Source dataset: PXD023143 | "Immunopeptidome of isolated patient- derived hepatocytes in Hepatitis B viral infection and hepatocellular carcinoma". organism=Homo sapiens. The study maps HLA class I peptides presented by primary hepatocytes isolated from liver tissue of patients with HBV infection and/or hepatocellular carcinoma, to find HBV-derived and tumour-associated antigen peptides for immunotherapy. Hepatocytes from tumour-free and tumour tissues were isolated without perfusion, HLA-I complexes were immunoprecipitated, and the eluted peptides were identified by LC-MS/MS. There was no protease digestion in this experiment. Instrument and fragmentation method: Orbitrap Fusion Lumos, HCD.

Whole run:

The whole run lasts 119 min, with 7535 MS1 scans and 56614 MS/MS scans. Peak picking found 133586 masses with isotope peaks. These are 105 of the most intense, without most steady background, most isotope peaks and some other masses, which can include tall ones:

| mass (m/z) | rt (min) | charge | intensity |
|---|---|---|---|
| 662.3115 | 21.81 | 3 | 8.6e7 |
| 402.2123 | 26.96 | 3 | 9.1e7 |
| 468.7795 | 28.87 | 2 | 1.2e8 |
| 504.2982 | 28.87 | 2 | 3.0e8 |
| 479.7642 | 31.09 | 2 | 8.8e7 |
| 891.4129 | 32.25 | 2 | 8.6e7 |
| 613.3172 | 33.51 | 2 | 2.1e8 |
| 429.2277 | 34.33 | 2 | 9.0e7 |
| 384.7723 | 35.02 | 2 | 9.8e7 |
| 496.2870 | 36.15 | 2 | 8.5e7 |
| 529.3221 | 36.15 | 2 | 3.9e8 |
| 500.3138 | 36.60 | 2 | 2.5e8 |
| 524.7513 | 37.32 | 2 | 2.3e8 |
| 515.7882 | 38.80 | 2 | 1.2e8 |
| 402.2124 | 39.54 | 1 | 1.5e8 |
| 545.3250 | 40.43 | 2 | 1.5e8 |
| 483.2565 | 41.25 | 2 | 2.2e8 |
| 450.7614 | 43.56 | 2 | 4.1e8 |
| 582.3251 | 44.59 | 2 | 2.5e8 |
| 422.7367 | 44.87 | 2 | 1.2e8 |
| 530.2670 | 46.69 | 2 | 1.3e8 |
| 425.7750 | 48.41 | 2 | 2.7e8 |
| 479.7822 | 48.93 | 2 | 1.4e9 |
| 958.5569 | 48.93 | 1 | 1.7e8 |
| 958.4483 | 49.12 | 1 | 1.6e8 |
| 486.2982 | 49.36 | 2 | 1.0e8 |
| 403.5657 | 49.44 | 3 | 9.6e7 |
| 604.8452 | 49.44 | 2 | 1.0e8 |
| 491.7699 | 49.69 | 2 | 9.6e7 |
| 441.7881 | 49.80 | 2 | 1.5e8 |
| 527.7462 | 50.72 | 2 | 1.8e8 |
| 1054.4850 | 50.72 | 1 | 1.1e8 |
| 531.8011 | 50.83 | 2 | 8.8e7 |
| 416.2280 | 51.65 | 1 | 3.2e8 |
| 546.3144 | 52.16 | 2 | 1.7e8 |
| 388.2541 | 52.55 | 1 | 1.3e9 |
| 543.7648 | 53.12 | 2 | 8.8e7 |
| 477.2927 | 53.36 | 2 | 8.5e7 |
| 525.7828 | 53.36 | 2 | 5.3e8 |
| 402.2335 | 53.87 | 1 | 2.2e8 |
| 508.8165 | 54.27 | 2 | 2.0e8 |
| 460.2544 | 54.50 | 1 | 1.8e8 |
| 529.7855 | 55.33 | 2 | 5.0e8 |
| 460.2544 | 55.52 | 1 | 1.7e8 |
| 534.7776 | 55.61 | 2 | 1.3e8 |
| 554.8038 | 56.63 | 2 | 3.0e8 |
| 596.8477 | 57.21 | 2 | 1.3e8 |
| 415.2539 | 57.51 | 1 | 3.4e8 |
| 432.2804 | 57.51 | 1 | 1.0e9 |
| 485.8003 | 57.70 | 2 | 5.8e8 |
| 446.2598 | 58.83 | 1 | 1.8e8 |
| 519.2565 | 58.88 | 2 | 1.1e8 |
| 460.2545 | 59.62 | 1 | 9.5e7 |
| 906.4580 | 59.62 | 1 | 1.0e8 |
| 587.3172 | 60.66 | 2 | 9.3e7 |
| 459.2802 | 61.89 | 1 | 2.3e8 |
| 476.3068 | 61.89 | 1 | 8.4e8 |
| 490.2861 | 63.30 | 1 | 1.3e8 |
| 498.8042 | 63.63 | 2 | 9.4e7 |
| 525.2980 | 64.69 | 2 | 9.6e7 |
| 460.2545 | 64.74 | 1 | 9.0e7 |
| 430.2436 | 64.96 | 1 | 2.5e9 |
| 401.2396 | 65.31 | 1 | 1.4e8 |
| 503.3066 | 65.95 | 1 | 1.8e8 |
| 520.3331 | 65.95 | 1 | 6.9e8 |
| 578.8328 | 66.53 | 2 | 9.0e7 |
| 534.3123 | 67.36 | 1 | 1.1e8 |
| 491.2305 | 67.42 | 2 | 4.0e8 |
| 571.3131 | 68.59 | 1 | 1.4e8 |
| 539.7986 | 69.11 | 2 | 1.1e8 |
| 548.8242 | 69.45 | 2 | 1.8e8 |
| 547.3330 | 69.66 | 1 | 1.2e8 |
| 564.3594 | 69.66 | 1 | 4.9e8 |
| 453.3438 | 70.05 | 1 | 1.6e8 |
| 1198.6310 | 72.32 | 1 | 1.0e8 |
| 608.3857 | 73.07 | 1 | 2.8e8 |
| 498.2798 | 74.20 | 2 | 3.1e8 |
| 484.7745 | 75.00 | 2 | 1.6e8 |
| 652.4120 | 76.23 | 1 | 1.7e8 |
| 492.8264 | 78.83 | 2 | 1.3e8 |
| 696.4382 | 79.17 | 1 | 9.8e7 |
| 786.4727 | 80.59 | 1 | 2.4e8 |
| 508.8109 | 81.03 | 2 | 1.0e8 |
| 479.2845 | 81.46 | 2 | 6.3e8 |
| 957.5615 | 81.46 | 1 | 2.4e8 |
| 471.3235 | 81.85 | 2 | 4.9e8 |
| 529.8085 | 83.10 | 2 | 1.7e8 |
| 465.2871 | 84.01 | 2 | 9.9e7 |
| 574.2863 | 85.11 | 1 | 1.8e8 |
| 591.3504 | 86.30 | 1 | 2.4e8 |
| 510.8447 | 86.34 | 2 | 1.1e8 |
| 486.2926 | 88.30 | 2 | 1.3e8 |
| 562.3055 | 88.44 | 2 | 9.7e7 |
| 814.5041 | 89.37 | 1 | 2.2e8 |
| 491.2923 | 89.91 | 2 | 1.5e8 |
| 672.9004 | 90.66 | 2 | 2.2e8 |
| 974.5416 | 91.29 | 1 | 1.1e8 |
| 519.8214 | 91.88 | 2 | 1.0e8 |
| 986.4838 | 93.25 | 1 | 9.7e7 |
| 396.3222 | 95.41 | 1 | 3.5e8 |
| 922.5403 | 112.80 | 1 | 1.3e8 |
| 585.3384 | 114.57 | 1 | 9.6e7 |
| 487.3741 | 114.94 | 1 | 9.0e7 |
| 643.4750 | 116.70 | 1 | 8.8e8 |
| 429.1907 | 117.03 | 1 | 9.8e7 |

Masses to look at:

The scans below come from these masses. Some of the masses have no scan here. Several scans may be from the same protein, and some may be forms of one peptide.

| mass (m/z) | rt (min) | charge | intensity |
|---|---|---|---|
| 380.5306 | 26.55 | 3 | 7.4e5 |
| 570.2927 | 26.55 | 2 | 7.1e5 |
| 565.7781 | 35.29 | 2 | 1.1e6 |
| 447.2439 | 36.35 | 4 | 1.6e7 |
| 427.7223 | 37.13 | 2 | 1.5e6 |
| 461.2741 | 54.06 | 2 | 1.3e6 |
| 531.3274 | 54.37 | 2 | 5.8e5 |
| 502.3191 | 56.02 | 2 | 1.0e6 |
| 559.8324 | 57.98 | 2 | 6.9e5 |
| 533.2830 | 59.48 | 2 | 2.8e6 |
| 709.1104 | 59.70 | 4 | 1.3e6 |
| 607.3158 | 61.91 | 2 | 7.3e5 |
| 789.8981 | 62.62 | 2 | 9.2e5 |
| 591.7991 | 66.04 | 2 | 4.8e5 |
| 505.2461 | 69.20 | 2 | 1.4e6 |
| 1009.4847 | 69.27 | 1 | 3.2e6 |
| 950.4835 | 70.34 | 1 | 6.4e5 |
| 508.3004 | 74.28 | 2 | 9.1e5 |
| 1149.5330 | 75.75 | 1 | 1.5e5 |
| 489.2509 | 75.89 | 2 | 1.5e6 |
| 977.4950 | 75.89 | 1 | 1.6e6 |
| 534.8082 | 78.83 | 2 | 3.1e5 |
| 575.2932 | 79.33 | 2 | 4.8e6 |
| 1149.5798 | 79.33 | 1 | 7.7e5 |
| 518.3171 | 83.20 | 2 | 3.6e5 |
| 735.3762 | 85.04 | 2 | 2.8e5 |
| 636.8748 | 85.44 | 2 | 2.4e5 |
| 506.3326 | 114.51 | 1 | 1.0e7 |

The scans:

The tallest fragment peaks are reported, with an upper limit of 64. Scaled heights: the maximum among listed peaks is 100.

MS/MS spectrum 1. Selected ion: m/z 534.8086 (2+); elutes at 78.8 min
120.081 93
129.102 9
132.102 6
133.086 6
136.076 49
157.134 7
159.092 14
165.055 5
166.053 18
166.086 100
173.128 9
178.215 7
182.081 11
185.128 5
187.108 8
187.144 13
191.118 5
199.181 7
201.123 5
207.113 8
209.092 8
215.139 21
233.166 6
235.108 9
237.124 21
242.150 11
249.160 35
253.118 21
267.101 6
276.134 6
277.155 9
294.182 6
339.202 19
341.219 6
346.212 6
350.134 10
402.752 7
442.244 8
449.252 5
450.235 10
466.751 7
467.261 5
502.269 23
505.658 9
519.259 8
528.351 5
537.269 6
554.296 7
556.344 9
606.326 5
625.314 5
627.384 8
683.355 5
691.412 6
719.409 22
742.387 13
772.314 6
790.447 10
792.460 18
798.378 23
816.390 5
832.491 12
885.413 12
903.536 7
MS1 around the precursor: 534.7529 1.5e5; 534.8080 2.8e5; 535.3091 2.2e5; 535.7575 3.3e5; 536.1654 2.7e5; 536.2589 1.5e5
Call: YLSKNILAF, probability 0.99
Marked peaks:
120.081: imm(F)
136.076: imm(Y)
157.134: internal-LA-CO
166.086: y1
173.128: internal-LS-CO
185.128: internal-LA
201.123: internal-LS
237.124: y2
249.160: a2
277.155: b2
341.219: internal-NIL
606.326: b5
691.412: a6
719.409: b6
792.460: y7
832.491: b7
903.536: b8

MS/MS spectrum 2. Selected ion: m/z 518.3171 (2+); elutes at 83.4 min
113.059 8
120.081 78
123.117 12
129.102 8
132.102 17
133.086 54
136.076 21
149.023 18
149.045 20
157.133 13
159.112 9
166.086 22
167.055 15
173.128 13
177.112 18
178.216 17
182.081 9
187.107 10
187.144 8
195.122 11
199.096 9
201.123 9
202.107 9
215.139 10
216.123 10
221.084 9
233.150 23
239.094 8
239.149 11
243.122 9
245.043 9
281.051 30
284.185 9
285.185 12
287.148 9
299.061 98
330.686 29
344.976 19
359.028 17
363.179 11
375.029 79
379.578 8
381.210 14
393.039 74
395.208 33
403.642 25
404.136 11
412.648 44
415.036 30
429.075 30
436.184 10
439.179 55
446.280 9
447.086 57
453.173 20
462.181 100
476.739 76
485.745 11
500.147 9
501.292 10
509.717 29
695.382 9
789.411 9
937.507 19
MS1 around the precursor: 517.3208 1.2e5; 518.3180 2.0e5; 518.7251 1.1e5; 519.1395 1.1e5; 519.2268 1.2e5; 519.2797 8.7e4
Call: no confident match

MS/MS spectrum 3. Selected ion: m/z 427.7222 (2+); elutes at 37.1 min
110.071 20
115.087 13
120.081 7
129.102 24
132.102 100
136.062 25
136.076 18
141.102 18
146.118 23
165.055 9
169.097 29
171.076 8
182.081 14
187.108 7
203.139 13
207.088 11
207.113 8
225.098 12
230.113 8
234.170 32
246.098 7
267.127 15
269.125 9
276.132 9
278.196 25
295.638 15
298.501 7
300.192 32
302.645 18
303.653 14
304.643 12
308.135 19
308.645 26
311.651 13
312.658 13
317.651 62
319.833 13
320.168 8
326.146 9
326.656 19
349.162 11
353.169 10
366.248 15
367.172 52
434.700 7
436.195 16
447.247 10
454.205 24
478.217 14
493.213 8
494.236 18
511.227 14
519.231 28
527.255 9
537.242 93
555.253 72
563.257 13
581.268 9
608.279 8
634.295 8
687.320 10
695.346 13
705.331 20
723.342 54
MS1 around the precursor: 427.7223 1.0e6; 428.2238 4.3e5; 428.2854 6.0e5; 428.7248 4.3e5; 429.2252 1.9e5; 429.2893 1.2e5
Call: TQHSTPAL, probability 0.99
Marked peaks:
110.071: imm(H)
132.102: y1
141.102: internal-PA-CO
169.097: internal-PA
203.139: y2
207.088: internal-HS-H2O
225.098: internal-HS
230.113: b2
269.125: b5-H2O++
300.192: y3
308.135: internal-HST-H2O
317.651: b6-H2O++
326.146: internal-HST
326.656: b6++
349.162: b3-H2O
353.169: b7-H2O++
367.172: b3
436.195: b4-H2O
454.205: b4
527.255: a5
537.242: b5-H2O
555.253: b5
634.295: b6-H2O
695.346: a7
705.331: b7-H2O
723.342: b7

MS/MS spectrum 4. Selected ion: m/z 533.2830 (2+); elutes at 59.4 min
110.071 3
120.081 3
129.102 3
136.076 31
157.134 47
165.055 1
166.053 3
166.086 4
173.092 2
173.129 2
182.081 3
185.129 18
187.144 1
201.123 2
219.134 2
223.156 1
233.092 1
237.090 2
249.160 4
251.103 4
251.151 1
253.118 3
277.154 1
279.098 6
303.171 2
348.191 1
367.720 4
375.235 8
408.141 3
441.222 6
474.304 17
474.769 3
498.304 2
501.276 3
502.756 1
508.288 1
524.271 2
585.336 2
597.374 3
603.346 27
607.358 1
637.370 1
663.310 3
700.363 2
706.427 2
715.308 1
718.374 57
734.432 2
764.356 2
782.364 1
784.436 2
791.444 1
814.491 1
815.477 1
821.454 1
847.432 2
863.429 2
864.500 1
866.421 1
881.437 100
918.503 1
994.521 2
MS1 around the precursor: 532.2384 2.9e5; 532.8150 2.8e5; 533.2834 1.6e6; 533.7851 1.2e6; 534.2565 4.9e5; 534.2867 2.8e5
Call: ALYDEVRTV, probability 0.99
Marked peaks:
136.076: imm(Y)
157.134: a2
185.129: b2
201.123: y2-H2O
219.134: y2
249.160: internal-LY-CO
251.103: internal-YD-CO
277.154: internal-LY
279.098: internal-YD
348.191: b3
375.235: y3
408.141: internal-YDE
441.222: y7++
474.304: y4
585.336: y5-H2O
603.346: y5
700.363: y6-H2O
718.374: y6
847.432: b7
863.429: y7-H2O
881.437: y7
994.521: y8

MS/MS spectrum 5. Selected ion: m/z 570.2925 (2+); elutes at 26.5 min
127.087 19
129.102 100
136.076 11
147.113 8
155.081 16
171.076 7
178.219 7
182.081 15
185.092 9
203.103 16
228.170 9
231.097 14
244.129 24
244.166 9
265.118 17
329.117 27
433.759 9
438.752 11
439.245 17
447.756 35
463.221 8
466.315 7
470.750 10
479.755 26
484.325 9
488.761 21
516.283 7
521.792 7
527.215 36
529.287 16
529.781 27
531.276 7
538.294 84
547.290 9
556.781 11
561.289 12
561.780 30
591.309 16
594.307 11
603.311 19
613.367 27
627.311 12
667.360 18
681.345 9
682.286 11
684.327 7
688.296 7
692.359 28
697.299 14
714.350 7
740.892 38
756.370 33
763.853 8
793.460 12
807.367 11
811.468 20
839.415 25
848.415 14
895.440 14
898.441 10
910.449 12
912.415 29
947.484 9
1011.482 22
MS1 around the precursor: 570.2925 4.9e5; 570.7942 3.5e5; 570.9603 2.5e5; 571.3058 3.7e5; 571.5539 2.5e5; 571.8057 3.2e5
Call: KVKQEPTM[+15.9949]Y, probability 0.99
Marked peaks:
136.076: imm(Y)
182.081: y1
228.170: b2
265.118: y2-CH4SO
329.117: y2
463.221: y4-CH4SO
466.315: b4-H2O
470.750: b8-H2O++
479.755: b8++
484.325: b4
527.215: y4
538.294: precursor-CH4SO++
561.289: precursor-H2O++
561.780: precursor-NH3++
613.367: b5
793.460: b7-H2O
811.468: b7
848.415: y7-CH4SO
912.415: y7
947.484: y8-CH4SO
1011.482: y8

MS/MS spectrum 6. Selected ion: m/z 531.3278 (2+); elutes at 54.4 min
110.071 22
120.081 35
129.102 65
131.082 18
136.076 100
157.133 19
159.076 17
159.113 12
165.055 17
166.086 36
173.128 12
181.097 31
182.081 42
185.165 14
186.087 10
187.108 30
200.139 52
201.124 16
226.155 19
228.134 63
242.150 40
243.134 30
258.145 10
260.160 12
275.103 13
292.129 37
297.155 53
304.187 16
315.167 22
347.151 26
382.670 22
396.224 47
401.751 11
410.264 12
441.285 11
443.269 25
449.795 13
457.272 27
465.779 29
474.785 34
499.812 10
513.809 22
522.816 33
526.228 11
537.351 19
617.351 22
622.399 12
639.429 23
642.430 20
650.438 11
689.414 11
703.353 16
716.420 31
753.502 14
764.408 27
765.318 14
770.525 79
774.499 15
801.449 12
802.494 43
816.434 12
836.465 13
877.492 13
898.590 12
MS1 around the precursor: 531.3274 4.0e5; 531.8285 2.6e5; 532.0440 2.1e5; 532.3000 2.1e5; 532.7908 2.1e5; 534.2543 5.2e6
Call: YQKRLLQL, probability 0.99
Marked peaks:
136.076: imm(Y)
242.150: y2-H2O
243.134: y2-NH3
260.160: y2
275.103: b2-NH3
292.129: b2
401.751: b6++
441.285: y7-NH3++
449.795: y7++
457.272: b7-NH3++
465.779: b7++
522.816: precursor-NH3++
642.430: y5
689.414: b5
753.502: y6-NH3
770.525: y6
774.499: a6
802.494: b6
898.590: y7

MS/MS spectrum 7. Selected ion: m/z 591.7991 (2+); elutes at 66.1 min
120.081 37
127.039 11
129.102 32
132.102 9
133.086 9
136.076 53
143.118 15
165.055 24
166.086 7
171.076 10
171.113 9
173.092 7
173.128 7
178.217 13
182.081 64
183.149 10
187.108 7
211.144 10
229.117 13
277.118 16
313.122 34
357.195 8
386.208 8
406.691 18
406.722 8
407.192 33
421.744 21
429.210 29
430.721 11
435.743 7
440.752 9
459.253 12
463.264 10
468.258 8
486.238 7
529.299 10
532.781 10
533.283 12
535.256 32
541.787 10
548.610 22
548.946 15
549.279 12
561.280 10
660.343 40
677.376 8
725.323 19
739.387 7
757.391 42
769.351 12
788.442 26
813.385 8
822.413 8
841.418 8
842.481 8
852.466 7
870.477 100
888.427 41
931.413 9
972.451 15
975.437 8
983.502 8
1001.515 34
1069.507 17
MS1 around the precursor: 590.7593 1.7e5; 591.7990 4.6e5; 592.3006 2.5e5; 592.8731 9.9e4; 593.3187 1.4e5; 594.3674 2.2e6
Call: LPMKETGLMY, probability 0.99
Marked peaks:
136.076: imm(Y)
182.081: y1
183.149: a2
211.144: b2
313.122: y2
357.195: internal-PMK
435.743: b8++
486.238: internal-PMKE
535.256: y9++
739.387: b7-H2O
757.391: b7
841.418: y7
842.481: a8
852.466: b8-H2O
870.477: b8
972.451: y8
983.502: b9-H2O
1001.515: b9
1069.507: y9

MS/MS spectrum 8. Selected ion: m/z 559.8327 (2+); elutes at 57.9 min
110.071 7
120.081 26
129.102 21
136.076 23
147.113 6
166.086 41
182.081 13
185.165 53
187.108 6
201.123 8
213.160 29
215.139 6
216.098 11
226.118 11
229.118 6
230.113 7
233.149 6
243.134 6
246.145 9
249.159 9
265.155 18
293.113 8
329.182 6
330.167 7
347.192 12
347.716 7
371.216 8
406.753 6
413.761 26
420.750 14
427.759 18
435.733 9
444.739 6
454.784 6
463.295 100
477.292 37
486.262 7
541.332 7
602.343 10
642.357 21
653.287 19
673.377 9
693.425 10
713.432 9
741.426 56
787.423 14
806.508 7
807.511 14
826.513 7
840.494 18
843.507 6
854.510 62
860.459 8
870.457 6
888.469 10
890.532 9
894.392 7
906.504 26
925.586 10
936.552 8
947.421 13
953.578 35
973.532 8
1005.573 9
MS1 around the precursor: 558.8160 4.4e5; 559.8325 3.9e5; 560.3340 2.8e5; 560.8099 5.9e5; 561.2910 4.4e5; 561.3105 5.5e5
Call: IVKRDELVF, probability 0.99
Marked peaks:
120.081: imm(F)
166.086: y1
185.165: a2
213.160: b2
215.139: internal-EL-CO
243.134: internal-EL
265.155: y2
371.216: b6++
427.759: b7++
477.292: b8++
713.432: a6
741.426: b6
826.513: a7
854.510: b7
906.504: y7
925.586: a8
936.552: b8-NH3
953.578: b8
1005.573: y8

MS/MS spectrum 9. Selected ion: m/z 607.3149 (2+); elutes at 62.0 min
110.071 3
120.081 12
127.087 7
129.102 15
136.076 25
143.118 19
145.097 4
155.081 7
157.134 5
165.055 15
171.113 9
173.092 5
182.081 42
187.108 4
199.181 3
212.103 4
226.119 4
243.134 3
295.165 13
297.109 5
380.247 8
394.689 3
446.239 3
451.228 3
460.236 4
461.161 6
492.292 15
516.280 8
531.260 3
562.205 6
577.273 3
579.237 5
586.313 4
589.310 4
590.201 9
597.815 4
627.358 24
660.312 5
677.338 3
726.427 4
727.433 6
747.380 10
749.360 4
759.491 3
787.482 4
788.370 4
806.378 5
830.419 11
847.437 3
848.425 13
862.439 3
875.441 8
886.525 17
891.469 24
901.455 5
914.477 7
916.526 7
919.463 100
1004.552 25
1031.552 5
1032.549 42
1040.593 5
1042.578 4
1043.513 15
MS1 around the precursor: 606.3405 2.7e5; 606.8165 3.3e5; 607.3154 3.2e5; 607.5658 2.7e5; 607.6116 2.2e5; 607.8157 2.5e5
Call: GIEGRYATALY, probability 0.99
Marked peaks:
136.076: imm(Y)
143.118: a2
145.097: internal-AT-CO
155.081: internal-AT-H2O
171.113: b2
173.092: internal-AT
182.081: y1
243.134: internal-IE
295.165: y2
451.228: b9-H2O++
460.236: b9++
747.380: b7
830.419: b8-H2O
848.425: b8
891.469: a9
901.455: b9-H2O
914.477: y8
919.463: b9
1004.552: a10
1032.549: b10
1043.513: y9

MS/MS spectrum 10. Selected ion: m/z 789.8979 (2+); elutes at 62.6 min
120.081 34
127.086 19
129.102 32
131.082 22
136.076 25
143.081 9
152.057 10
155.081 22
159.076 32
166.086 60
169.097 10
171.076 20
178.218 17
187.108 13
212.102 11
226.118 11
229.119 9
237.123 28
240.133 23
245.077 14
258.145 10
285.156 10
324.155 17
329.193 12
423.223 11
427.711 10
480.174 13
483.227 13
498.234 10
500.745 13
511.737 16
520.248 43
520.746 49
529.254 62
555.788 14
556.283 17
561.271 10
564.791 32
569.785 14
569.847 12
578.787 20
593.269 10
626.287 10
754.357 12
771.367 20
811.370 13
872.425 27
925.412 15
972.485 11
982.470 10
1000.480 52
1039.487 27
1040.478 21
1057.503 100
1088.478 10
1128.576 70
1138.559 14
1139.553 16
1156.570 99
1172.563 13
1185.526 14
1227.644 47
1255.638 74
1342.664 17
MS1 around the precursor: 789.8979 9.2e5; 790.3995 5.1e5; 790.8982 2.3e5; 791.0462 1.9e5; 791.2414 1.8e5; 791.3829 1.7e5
Call: ENGRLSNTQGVVSAF, probability 0.99
Marked peaks:
120.081: imm(F)
131.082: internal-SA-CO
159.076: internal-SA
166.086: y1
169.097: internal-VS-H2O
187.108: internal-VS
237.123: y2
240.133: internal-VSA-H2O
258.145: internal-VSA
285.156: internal-QGV
324.155: y3
423.223: y4
427.711: b8-H2O++
500.745: b9++
520.248: b10-H2O++
520.746: b10-NH3++
529.254: b10++
569.785: b11-H2O++
578.787: b11++
771.367: b7
872.425: b8
972.485: a9
982.470: b9-H2O
1000.480: b9
1039.487: b10-H2O
1040.478: b10-NH3
1057.503: b10
1128.576: a11
1138.559: b11-H2O
1139.553: b11-NH3
1156.570: b11
1227.644: a12
1255.638: b12
1342.664: b13

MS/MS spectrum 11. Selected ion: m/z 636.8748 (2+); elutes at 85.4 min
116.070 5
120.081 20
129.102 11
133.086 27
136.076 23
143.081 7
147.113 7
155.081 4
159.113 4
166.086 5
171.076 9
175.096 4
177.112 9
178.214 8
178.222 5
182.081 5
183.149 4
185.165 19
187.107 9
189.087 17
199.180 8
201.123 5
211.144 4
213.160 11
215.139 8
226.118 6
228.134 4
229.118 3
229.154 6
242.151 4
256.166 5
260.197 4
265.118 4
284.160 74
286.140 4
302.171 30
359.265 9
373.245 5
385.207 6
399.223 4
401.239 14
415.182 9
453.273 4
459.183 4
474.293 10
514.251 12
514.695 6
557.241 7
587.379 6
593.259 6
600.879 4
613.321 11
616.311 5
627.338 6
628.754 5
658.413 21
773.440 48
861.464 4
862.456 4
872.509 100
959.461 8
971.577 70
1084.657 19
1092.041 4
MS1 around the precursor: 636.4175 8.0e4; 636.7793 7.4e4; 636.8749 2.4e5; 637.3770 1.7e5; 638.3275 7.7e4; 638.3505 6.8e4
Call: STIVVDAIDVLK, probability 0.99
Marked peaks:
129.102: y1-H2O
147.113: y1
171.076: b2-H2O
185.165: internal-IV-CO
189.087: b2
201.123: internal-ID-CO
213.160: internal-IV
215.139: internal-TI
229.118: internal-ID
260.197: y2
284.160: b3-H2O
286.140: internal-VDA
302.171: b3
359.265: y3
373.245: a4
385.207: internal-VVDA
399.223: internal-VDAI
401.239: b4
415.182: internal-DAID
474.293: y4
587.379: y5
658.413: y6
773.440: y7
872.509: y8
971.577: y9
1084.657: y10

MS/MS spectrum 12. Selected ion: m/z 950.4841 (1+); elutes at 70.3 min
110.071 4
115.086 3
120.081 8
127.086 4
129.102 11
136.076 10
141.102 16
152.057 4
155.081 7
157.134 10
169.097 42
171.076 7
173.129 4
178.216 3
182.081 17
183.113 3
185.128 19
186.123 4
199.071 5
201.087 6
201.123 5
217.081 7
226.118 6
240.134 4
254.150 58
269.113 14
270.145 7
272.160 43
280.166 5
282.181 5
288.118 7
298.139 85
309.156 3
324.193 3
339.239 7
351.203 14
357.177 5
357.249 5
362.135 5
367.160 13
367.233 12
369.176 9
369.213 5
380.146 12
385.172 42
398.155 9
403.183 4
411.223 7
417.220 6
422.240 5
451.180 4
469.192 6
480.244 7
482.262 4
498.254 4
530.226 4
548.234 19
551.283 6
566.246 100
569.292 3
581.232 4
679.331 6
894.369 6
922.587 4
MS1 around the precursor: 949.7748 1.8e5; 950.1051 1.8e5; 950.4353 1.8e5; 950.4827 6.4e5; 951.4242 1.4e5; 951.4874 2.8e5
Call: ALSLPAESY, probability 0.99
Marked peaks:
136.076: imm(Y)
157.134: a2
182.081: y1
185.128: b2
269.113: y2
272.160: b3
282.181: internal-LPA
288.118: internal-AES
298.139: internal-PAE
367.233: b4-H2O
369.213: internal-SLPA
380.146: y3-H2O
385.172: internal-PAES
398.155: y3
411.223: internal-LPAE
451.180: y4-H2O
469.192: y4
548.234: y5-H2O
566.246: y5
679.331: y6

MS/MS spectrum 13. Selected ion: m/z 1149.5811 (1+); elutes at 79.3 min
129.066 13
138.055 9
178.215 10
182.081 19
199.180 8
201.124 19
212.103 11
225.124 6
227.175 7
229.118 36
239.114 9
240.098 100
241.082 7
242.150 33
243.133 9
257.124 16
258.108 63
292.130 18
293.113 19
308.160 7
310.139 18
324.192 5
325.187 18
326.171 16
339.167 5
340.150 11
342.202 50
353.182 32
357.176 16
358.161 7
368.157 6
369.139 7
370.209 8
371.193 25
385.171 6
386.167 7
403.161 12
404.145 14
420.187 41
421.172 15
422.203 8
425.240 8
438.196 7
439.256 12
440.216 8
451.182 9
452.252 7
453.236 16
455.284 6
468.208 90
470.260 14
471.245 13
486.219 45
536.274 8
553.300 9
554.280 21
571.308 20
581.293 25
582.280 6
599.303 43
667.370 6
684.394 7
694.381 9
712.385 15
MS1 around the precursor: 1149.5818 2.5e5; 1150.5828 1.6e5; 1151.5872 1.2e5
Call: EQIDLLQQY, probability 0.99
Marked peaks:
182.081: y1
258.108: b2
292.130: y2-H2O
310.139: y2
342.202: internal-IDL
357.176: internal-QID
370.209: internal-LQQ
371.193: b3
420.187: y3-H2O
438.196: y3
455.284: internal-IDLL
468.208: b4-H2O
470.260: internal-QIDL
486.219: b4
571.308: a5
581.293: b5-H2O
582.280: b5-NH3
599.303: b5
684.394: a6
694.381: b6-H2O
712.385: b6

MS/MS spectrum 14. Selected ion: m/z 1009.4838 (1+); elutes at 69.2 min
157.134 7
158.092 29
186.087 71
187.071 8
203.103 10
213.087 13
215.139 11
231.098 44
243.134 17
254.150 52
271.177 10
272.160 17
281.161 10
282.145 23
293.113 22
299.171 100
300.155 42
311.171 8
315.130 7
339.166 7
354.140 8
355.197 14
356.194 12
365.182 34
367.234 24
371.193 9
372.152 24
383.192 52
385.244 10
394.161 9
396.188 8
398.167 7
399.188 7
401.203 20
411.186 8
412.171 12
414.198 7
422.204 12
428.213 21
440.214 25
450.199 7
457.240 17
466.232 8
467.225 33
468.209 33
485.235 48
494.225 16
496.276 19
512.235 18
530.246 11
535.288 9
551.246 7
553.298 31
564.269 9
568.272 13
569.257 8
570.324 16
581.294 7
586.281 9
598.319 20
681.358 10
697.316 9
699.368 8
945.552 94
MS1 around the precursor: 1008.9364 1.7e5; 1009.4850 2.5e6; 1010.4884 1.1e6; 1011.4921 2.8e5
Call: NAIEGLTEY, probability 0.99
Marked peaks:
158.092: a2
186.087: b2
254.150: internal-GLT-H2O
271.177: a3
272.160: internal-GLT
282.145: internal-IEG-H2O
293.113: y2-H2O
299.171: b3
300.155: internal-IEG
371.193: internal-AIEG
394.161: y3-H2O
401.203: internal-EGLT
411.186: b4-NH3
412.171: y3
428.213: b4
457.240: a5
467.225: b5-H2O
468.209: b5-NH3
485.235: b5
564.269: y5-H2O
570.324: a6
581.294: b6-NH3
598.319: b6
681.358: b7-H2O
699.368: b7

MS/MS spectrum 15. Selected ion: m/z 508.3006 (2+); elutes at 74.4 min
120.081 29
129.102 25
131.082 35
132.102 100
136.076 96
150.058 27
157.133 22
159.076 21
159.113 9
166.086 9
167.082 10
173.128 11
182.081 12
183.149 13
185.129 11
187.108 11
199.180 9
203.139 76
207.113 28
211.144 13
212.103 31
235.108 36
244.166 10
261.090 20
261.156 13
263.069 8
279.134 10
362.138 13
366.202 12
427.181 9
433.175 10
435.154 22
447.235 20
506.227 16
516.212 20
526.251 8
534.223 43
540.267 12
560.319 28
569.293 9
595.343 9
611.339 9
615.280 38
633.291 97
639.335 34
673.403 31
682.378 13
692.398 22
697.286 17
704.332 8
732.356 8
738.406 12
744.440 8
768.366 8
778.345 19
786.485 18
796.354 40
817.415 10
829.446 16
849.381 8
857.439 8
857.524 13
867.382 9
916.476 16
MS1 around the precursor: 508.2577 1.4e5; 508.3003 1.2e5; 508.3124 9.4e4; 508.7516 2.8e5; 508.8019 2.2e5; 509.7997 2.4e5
Call: GTALLLWNK, probability 0.99
Marked peaks:
129.102: y1-H2O
131.082: a2
159.076: b2
212.103: b3-H2O
261.156: y2
447.235: y3
560.319: y4
673.403: y5
786.485: y6
857.524: y7

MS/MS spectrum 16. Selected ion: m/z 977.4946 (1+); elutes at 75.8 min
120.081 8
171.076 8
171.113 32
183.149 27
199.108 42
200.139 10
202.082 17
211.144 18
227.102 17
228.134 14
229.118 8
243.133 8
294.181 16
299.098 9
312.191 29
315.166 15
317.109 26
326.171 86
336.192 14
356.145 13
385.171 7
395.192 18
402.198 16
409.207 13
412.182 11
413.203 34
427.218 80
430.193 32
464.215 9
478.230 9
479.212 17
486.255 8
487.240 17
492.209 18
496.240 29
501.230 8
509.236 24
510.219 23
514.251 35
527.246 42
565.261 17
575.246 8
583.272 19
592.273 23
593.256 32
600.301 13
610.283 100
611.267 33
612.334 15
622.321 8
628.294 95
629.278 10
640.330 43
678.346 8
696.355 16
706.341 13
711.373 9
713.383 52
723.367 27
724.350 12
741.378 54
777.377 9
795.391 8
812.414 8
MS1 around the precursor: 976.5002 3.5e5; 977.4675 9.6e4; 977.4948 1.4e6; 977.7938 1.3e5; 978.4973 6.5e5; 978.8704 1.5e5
Call: TPIDSNIAF, probability 0.99
Marked peaks:
120.081: imm(F)
171.113: a2
183.149: internal-PI-CO
199.108: b2
200.139: internal-NI-CO
202.082: internal-SN
211.144: internal-PI
228.134: internal-NI
229.118: internal-ID
299.098: internal-DSN-H2O
312.191: b3
315.166: internal-SNI
317.109: internal-DSN
326.171: internal-PID
409.207: b4-H2O
413.203: internal-PIDS
427.218: b4
430.193: internal-IDSN
486.255: a5
496.240: b5-H2O
514.251: b5
527.246: internal-PIDSN
600.301: a6
610.283: b6-H2O
611.267: b6-NH3
628.294: b6
640.330: internal-PIDSNI
713.383: a7
723.367: b7-H2O
724.350: b7-NH3
741.378: b7
795.391: b8-NH3
812.414: b8

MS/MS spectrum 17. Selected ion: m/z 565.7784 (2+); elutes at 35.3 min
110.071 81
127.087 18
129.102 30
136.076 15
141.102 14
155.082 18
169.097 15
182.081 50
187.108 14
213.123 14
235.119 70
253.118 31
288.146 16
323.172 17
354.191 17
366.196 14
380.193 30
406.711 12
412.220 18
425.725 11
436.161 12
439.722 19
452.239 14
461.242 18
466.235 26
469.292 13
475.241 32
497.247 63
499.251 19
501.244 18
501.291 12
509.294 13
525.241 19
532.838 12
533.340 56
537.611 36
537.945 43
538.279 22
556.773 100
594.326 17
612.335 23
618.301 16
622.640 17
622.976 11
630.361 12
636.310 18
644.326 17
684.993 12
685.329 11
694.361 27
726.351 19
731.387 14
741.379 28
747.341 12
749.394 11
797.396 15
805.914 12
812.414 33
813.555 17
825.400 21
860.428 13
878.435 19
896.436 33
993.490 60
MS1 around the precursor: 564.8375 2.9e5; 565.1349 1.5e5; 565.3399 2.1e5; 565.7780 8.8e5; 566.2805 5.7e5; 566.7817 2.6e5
Call: HPASDKIEAY, probability 0.99
Marked peaks:
110.071: imm(H)
136.076: imm(Y)
141.102: internal-PA-CO
169.097: internal-PA
182.081: y1
235.119: b2
253.118: y2
288.146: b3-H2O
366.196: b7-H2O++
439.722: b8++
466.235: b9-H2O++
475.241: b9++
497.247: y9++
499.251: internal-PASDK
556.773: precursor-H2O++
612.335: internal-PASDKI
618.301: b6-H2O
636.310: b6
731.387: b7-H2O
749.394: b7
825.400: y7
860.428: b8-H2O
878.435: b8
896.436: y8
993.490: y9

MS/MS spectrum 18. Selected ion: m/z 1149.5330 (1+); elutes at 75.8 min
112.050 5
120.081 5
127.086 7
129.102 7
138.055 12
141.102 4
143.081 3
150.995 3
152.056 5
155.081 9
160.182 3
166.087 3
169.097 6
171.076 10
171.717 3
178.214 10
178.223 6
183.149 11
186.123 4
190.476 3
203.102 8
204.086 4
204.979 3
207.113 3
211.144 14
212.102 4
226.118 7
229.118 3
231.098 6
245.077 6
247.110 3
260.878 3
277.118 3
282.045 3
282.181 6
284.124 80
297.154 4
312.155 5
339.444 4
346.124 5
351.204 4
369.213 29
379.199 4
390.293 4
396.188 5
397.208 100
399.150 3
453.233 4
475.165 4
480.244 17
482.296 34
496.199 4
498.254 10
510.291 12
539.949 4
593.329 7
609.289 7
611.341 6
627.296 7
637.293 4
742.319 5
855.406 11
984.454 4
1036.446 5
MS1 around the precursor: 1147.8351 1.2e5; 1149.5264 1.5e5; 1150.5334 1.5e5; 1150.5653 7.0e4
Call: LPADITEDEF, probability 0.99
Marked peaks:
120.081: imm(F)
166.087: y1
183.149: a2
211.144: b2
277.118: y2-H2O
282.181: b3
284.124: internal-PAD
346.124: internal-TED
369.213: a4
397.208: b4
475.165: internal-TEDE
482.296: a5
498.254: internal-PADIT
510.291: b5
593.329: b6-H2O
611.341: b6
627.296: internal-PADITE
855.406: b8
984.454: b9
1036.446: y9

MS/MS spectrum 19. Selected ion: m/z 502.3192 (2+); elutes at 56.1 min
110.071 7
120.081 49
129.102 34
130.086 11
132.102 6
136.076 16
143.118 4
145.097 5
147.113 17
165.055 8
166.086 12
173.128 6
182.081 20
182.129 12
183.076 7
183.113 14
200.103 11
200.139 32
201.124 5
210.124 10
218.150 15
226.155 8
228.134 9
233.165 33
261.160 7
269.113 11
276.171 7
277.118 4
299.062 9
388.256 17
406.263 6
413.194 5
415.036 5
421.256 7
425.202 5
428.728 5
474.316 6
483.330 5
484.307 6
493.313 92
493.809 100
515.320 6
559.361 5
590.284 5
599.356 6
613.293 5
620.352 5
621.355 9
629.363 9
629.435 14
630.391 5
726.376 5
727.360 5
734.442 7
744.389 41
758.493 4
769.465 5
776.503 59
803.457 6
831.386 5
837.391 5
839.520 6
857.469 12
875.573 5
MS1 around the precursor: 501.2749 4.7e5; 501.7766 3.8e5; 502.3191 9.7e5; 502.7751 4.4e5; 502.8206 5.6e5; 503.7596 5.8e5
Call: QVFKLGLAK, probability 0.95; alternatively QVFKILGAK, probability 0.05
Marked peaks for the leading candidate:
120.081: imm(F)
129.102: y1-H2O
130.086: y1-NH3
147.113: y1
200.139: a2
201.124: y2-NH3
210.124: b2-H2O
218.150: y2
228.134: b2
276.171: internal-FK
388.256: y4
493.313: precursor-H2O++
493.809: precursor-NH3++
599.356: b5-NH3
629.435: y6
769.465: b7-NH3
776.503: y7
839.520: b8-H2O
875.573: y8

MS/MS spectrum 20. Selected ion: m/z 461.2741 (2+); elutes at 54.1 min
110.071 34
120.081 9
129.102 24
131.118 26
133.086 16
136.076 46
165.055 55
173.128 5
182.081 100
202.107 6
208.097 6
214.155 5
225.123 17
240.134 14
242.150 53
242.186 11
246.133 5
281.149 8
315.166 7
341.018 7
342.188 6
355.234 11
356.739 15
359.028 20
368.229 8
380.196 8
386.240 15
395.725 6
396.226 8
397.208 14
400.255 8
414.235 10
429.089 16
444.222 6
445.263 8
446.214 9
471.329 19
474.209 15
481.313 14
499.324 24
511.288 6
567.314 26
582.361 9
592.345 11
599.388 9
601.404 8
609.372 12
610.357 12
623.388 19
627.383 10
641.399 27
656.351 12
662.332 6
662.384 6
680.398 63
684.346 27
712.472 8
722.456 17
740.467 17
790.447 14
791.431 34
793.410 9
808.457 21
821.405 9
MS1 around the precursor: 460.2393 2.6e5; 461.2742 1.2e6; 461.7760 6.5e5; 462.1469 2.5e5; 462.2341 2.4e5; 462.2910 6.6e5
Call: IQLKGTVY, probability 0.99
Marked peaks:
136.076: imm(Y)
182.081: y1
214.155: a2
225.123: b2-NH3
242.150: b2
242.186: internal-LK
281.149: y2
355.234: b3
386.240: internal-KGTV
395.725: y7-H2O++
400.255: internal-LKGT
567.314: y5
623.388: b6-H2O
641.399: b6
662.384: y6-H2O
680.398: y6
712.472: a7
722.456: b7-H2O
740.467: b7
790.447: y7-H2O
791.431: y7-NH3
808.457: y7

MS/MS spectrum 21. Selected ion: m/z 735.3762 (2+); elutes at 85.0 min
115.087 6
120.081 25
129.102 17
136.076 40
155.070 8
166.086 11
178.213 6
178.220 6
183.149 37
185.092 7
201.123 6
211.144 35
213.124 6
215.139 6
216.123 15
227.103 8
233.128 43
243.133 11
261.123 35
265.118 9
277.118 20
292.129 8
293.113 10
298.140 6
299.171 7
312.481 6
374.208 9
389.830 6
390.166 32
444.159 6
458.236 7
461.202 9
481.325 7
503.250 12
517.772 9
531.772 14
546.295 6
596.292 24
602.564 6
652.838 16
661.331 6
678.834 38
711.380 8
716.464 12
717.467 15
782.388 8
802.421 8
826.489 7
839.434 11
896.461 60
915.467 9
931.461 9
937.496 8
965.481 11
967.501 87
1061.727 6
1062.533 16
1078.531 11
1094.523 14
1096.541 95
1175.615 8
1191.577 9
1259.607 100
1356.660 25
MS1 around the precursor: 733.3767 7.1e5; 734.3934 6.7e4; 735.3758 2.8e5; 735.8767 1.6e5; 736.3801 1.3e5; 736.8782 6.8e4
Call: LPYEAGQRFLEF, probability 0.99
Marked peaks:
120.081: imm(F)
136.076: imm(Y)
166.086: y1
183.149: a2
211.144: b2
215.139: internal-LE-CO
233.128: internal-PY-CO
243.133: internal-LE
261.123: internal-PY
265.118: internal-YE-CO
277.118: y2-H2O
293.113: internal-YE
374.208: b3
390.166: internal-PYE
458.236: b8++
461.202: internal-PYEA
503.250: b4
531.772: b9++
652.838: b11++
678.834: y11++
711.380: y5
839.434: y6
896.461: y7
915.467: b8
967.501: y8
1062.533: b9
1078.531: y9-H2O
1096.541: y9
1175.615: b10
1259.607: y10
1356.660: y11

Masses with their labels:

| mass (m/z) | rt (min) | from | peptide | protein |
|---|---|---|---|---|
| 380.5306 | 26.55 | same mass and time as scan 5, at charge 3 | KVKQEPTM[+15.9949]Y | ETV5 |
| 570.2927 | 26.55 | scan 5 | KVKQEPTM[+15.9949]Y | ETV5 |
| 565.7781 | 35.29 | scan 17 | HPASDKIEAY | DSP |
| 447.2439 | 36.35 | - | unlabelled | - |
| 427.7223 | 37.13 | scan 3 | TQHSTPAL | MUC5B |
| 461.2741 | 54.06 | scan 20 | IQLKGTVY | C5 |
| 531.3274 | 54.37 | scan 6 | YQKRLLQL | DSP |
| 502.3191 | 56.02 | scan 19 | QVFKLGLAK | RPS9 |
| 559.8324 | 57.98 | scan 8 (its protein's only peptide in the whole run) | IVKRDELVF | HDAC11 (rests on one peptide) |
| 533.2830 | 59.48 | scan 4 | ALYDEVRTV | SMCHD1 |
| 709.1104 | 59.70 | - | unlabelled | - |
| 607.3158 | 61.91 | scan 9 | GIEGRYATALY | ATP5PO |
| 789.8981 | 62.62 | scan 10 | ENGRLSNTQGVVSAF | ATP5PO |
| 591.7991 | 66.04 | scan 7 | LPMKETGLMY | PRKDC |
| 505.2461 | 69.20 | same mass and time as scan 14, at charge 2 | NAIEGLTEY | C5 |
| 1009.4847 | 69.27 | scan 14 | NAIEGLTEY | C5 |
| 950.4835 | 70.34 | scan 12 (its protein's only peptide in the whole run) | ALSLPAESY | PBDC1 (rests on one peptide) |
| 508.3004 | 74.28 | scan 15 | GTALLLWNK | NFAM1 |
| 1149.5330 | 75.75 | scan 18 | LPADITEDEF | SFPQ |
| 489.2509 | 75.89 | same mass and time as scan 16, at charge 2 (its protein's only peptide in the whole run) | TPIDSNIAF | NPC1 (rests on one peptide) |
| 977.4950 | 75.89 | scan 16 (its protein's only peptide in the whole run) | TPIDSNIAF | NPC1 (rests on one peptide) |
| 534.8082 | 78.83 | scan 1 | YLSKNILAF | PRKDC |
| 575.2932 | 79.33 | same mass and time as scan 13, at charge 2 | EQIDLLQQY | SMCHD1 |
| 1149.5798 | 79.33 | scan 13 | EQIDLLQQY | SMCHD1 |
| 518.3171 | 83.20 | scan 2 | unlabelled | - |
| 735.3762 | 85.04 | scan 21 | LPYEAGQRFLEF | DSP |
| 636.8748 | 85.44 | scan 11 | STIVVDAIDVLK | PRKDC |
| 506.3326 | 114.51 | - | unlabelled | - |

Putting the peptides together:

- Scans 1, 7 and 11: 3 peptides of DNA-dependent protein kinase catalytic subunit (PRKDC, P78527). These scans cover residues 1841-1852, 3315-3323 and 3972-3981 of its 4128 residues.
- Scans 4 and 13: 2 peptides of Structural maintenance of chromosomes flexible hinge domain-containing protein 1 (SMCHD1, A6NHR9). These scans cover residues 656-664 and 1904-1912 of its 2005 residues.
- Scans 6, 17 and 21: 3 peptides of Desmoplakin (DSP, P15924). These scans cover residues 138-145, 341-350 and 2718-2729 of its 2871 residues.
- Scans 9 and 10: 2 peptides of ATP synthase peripheral stalk subunit OSCP, mitochondrial (ATP5PO, P48047). These scans cover residues 36-46 and 114-128 of its 213 residues.
- Scans 14 and 20: 2 peptides of Complement C5 (C5, P01031). These scans cover residues 839-846 and 1292-1300 of its 1676 residues.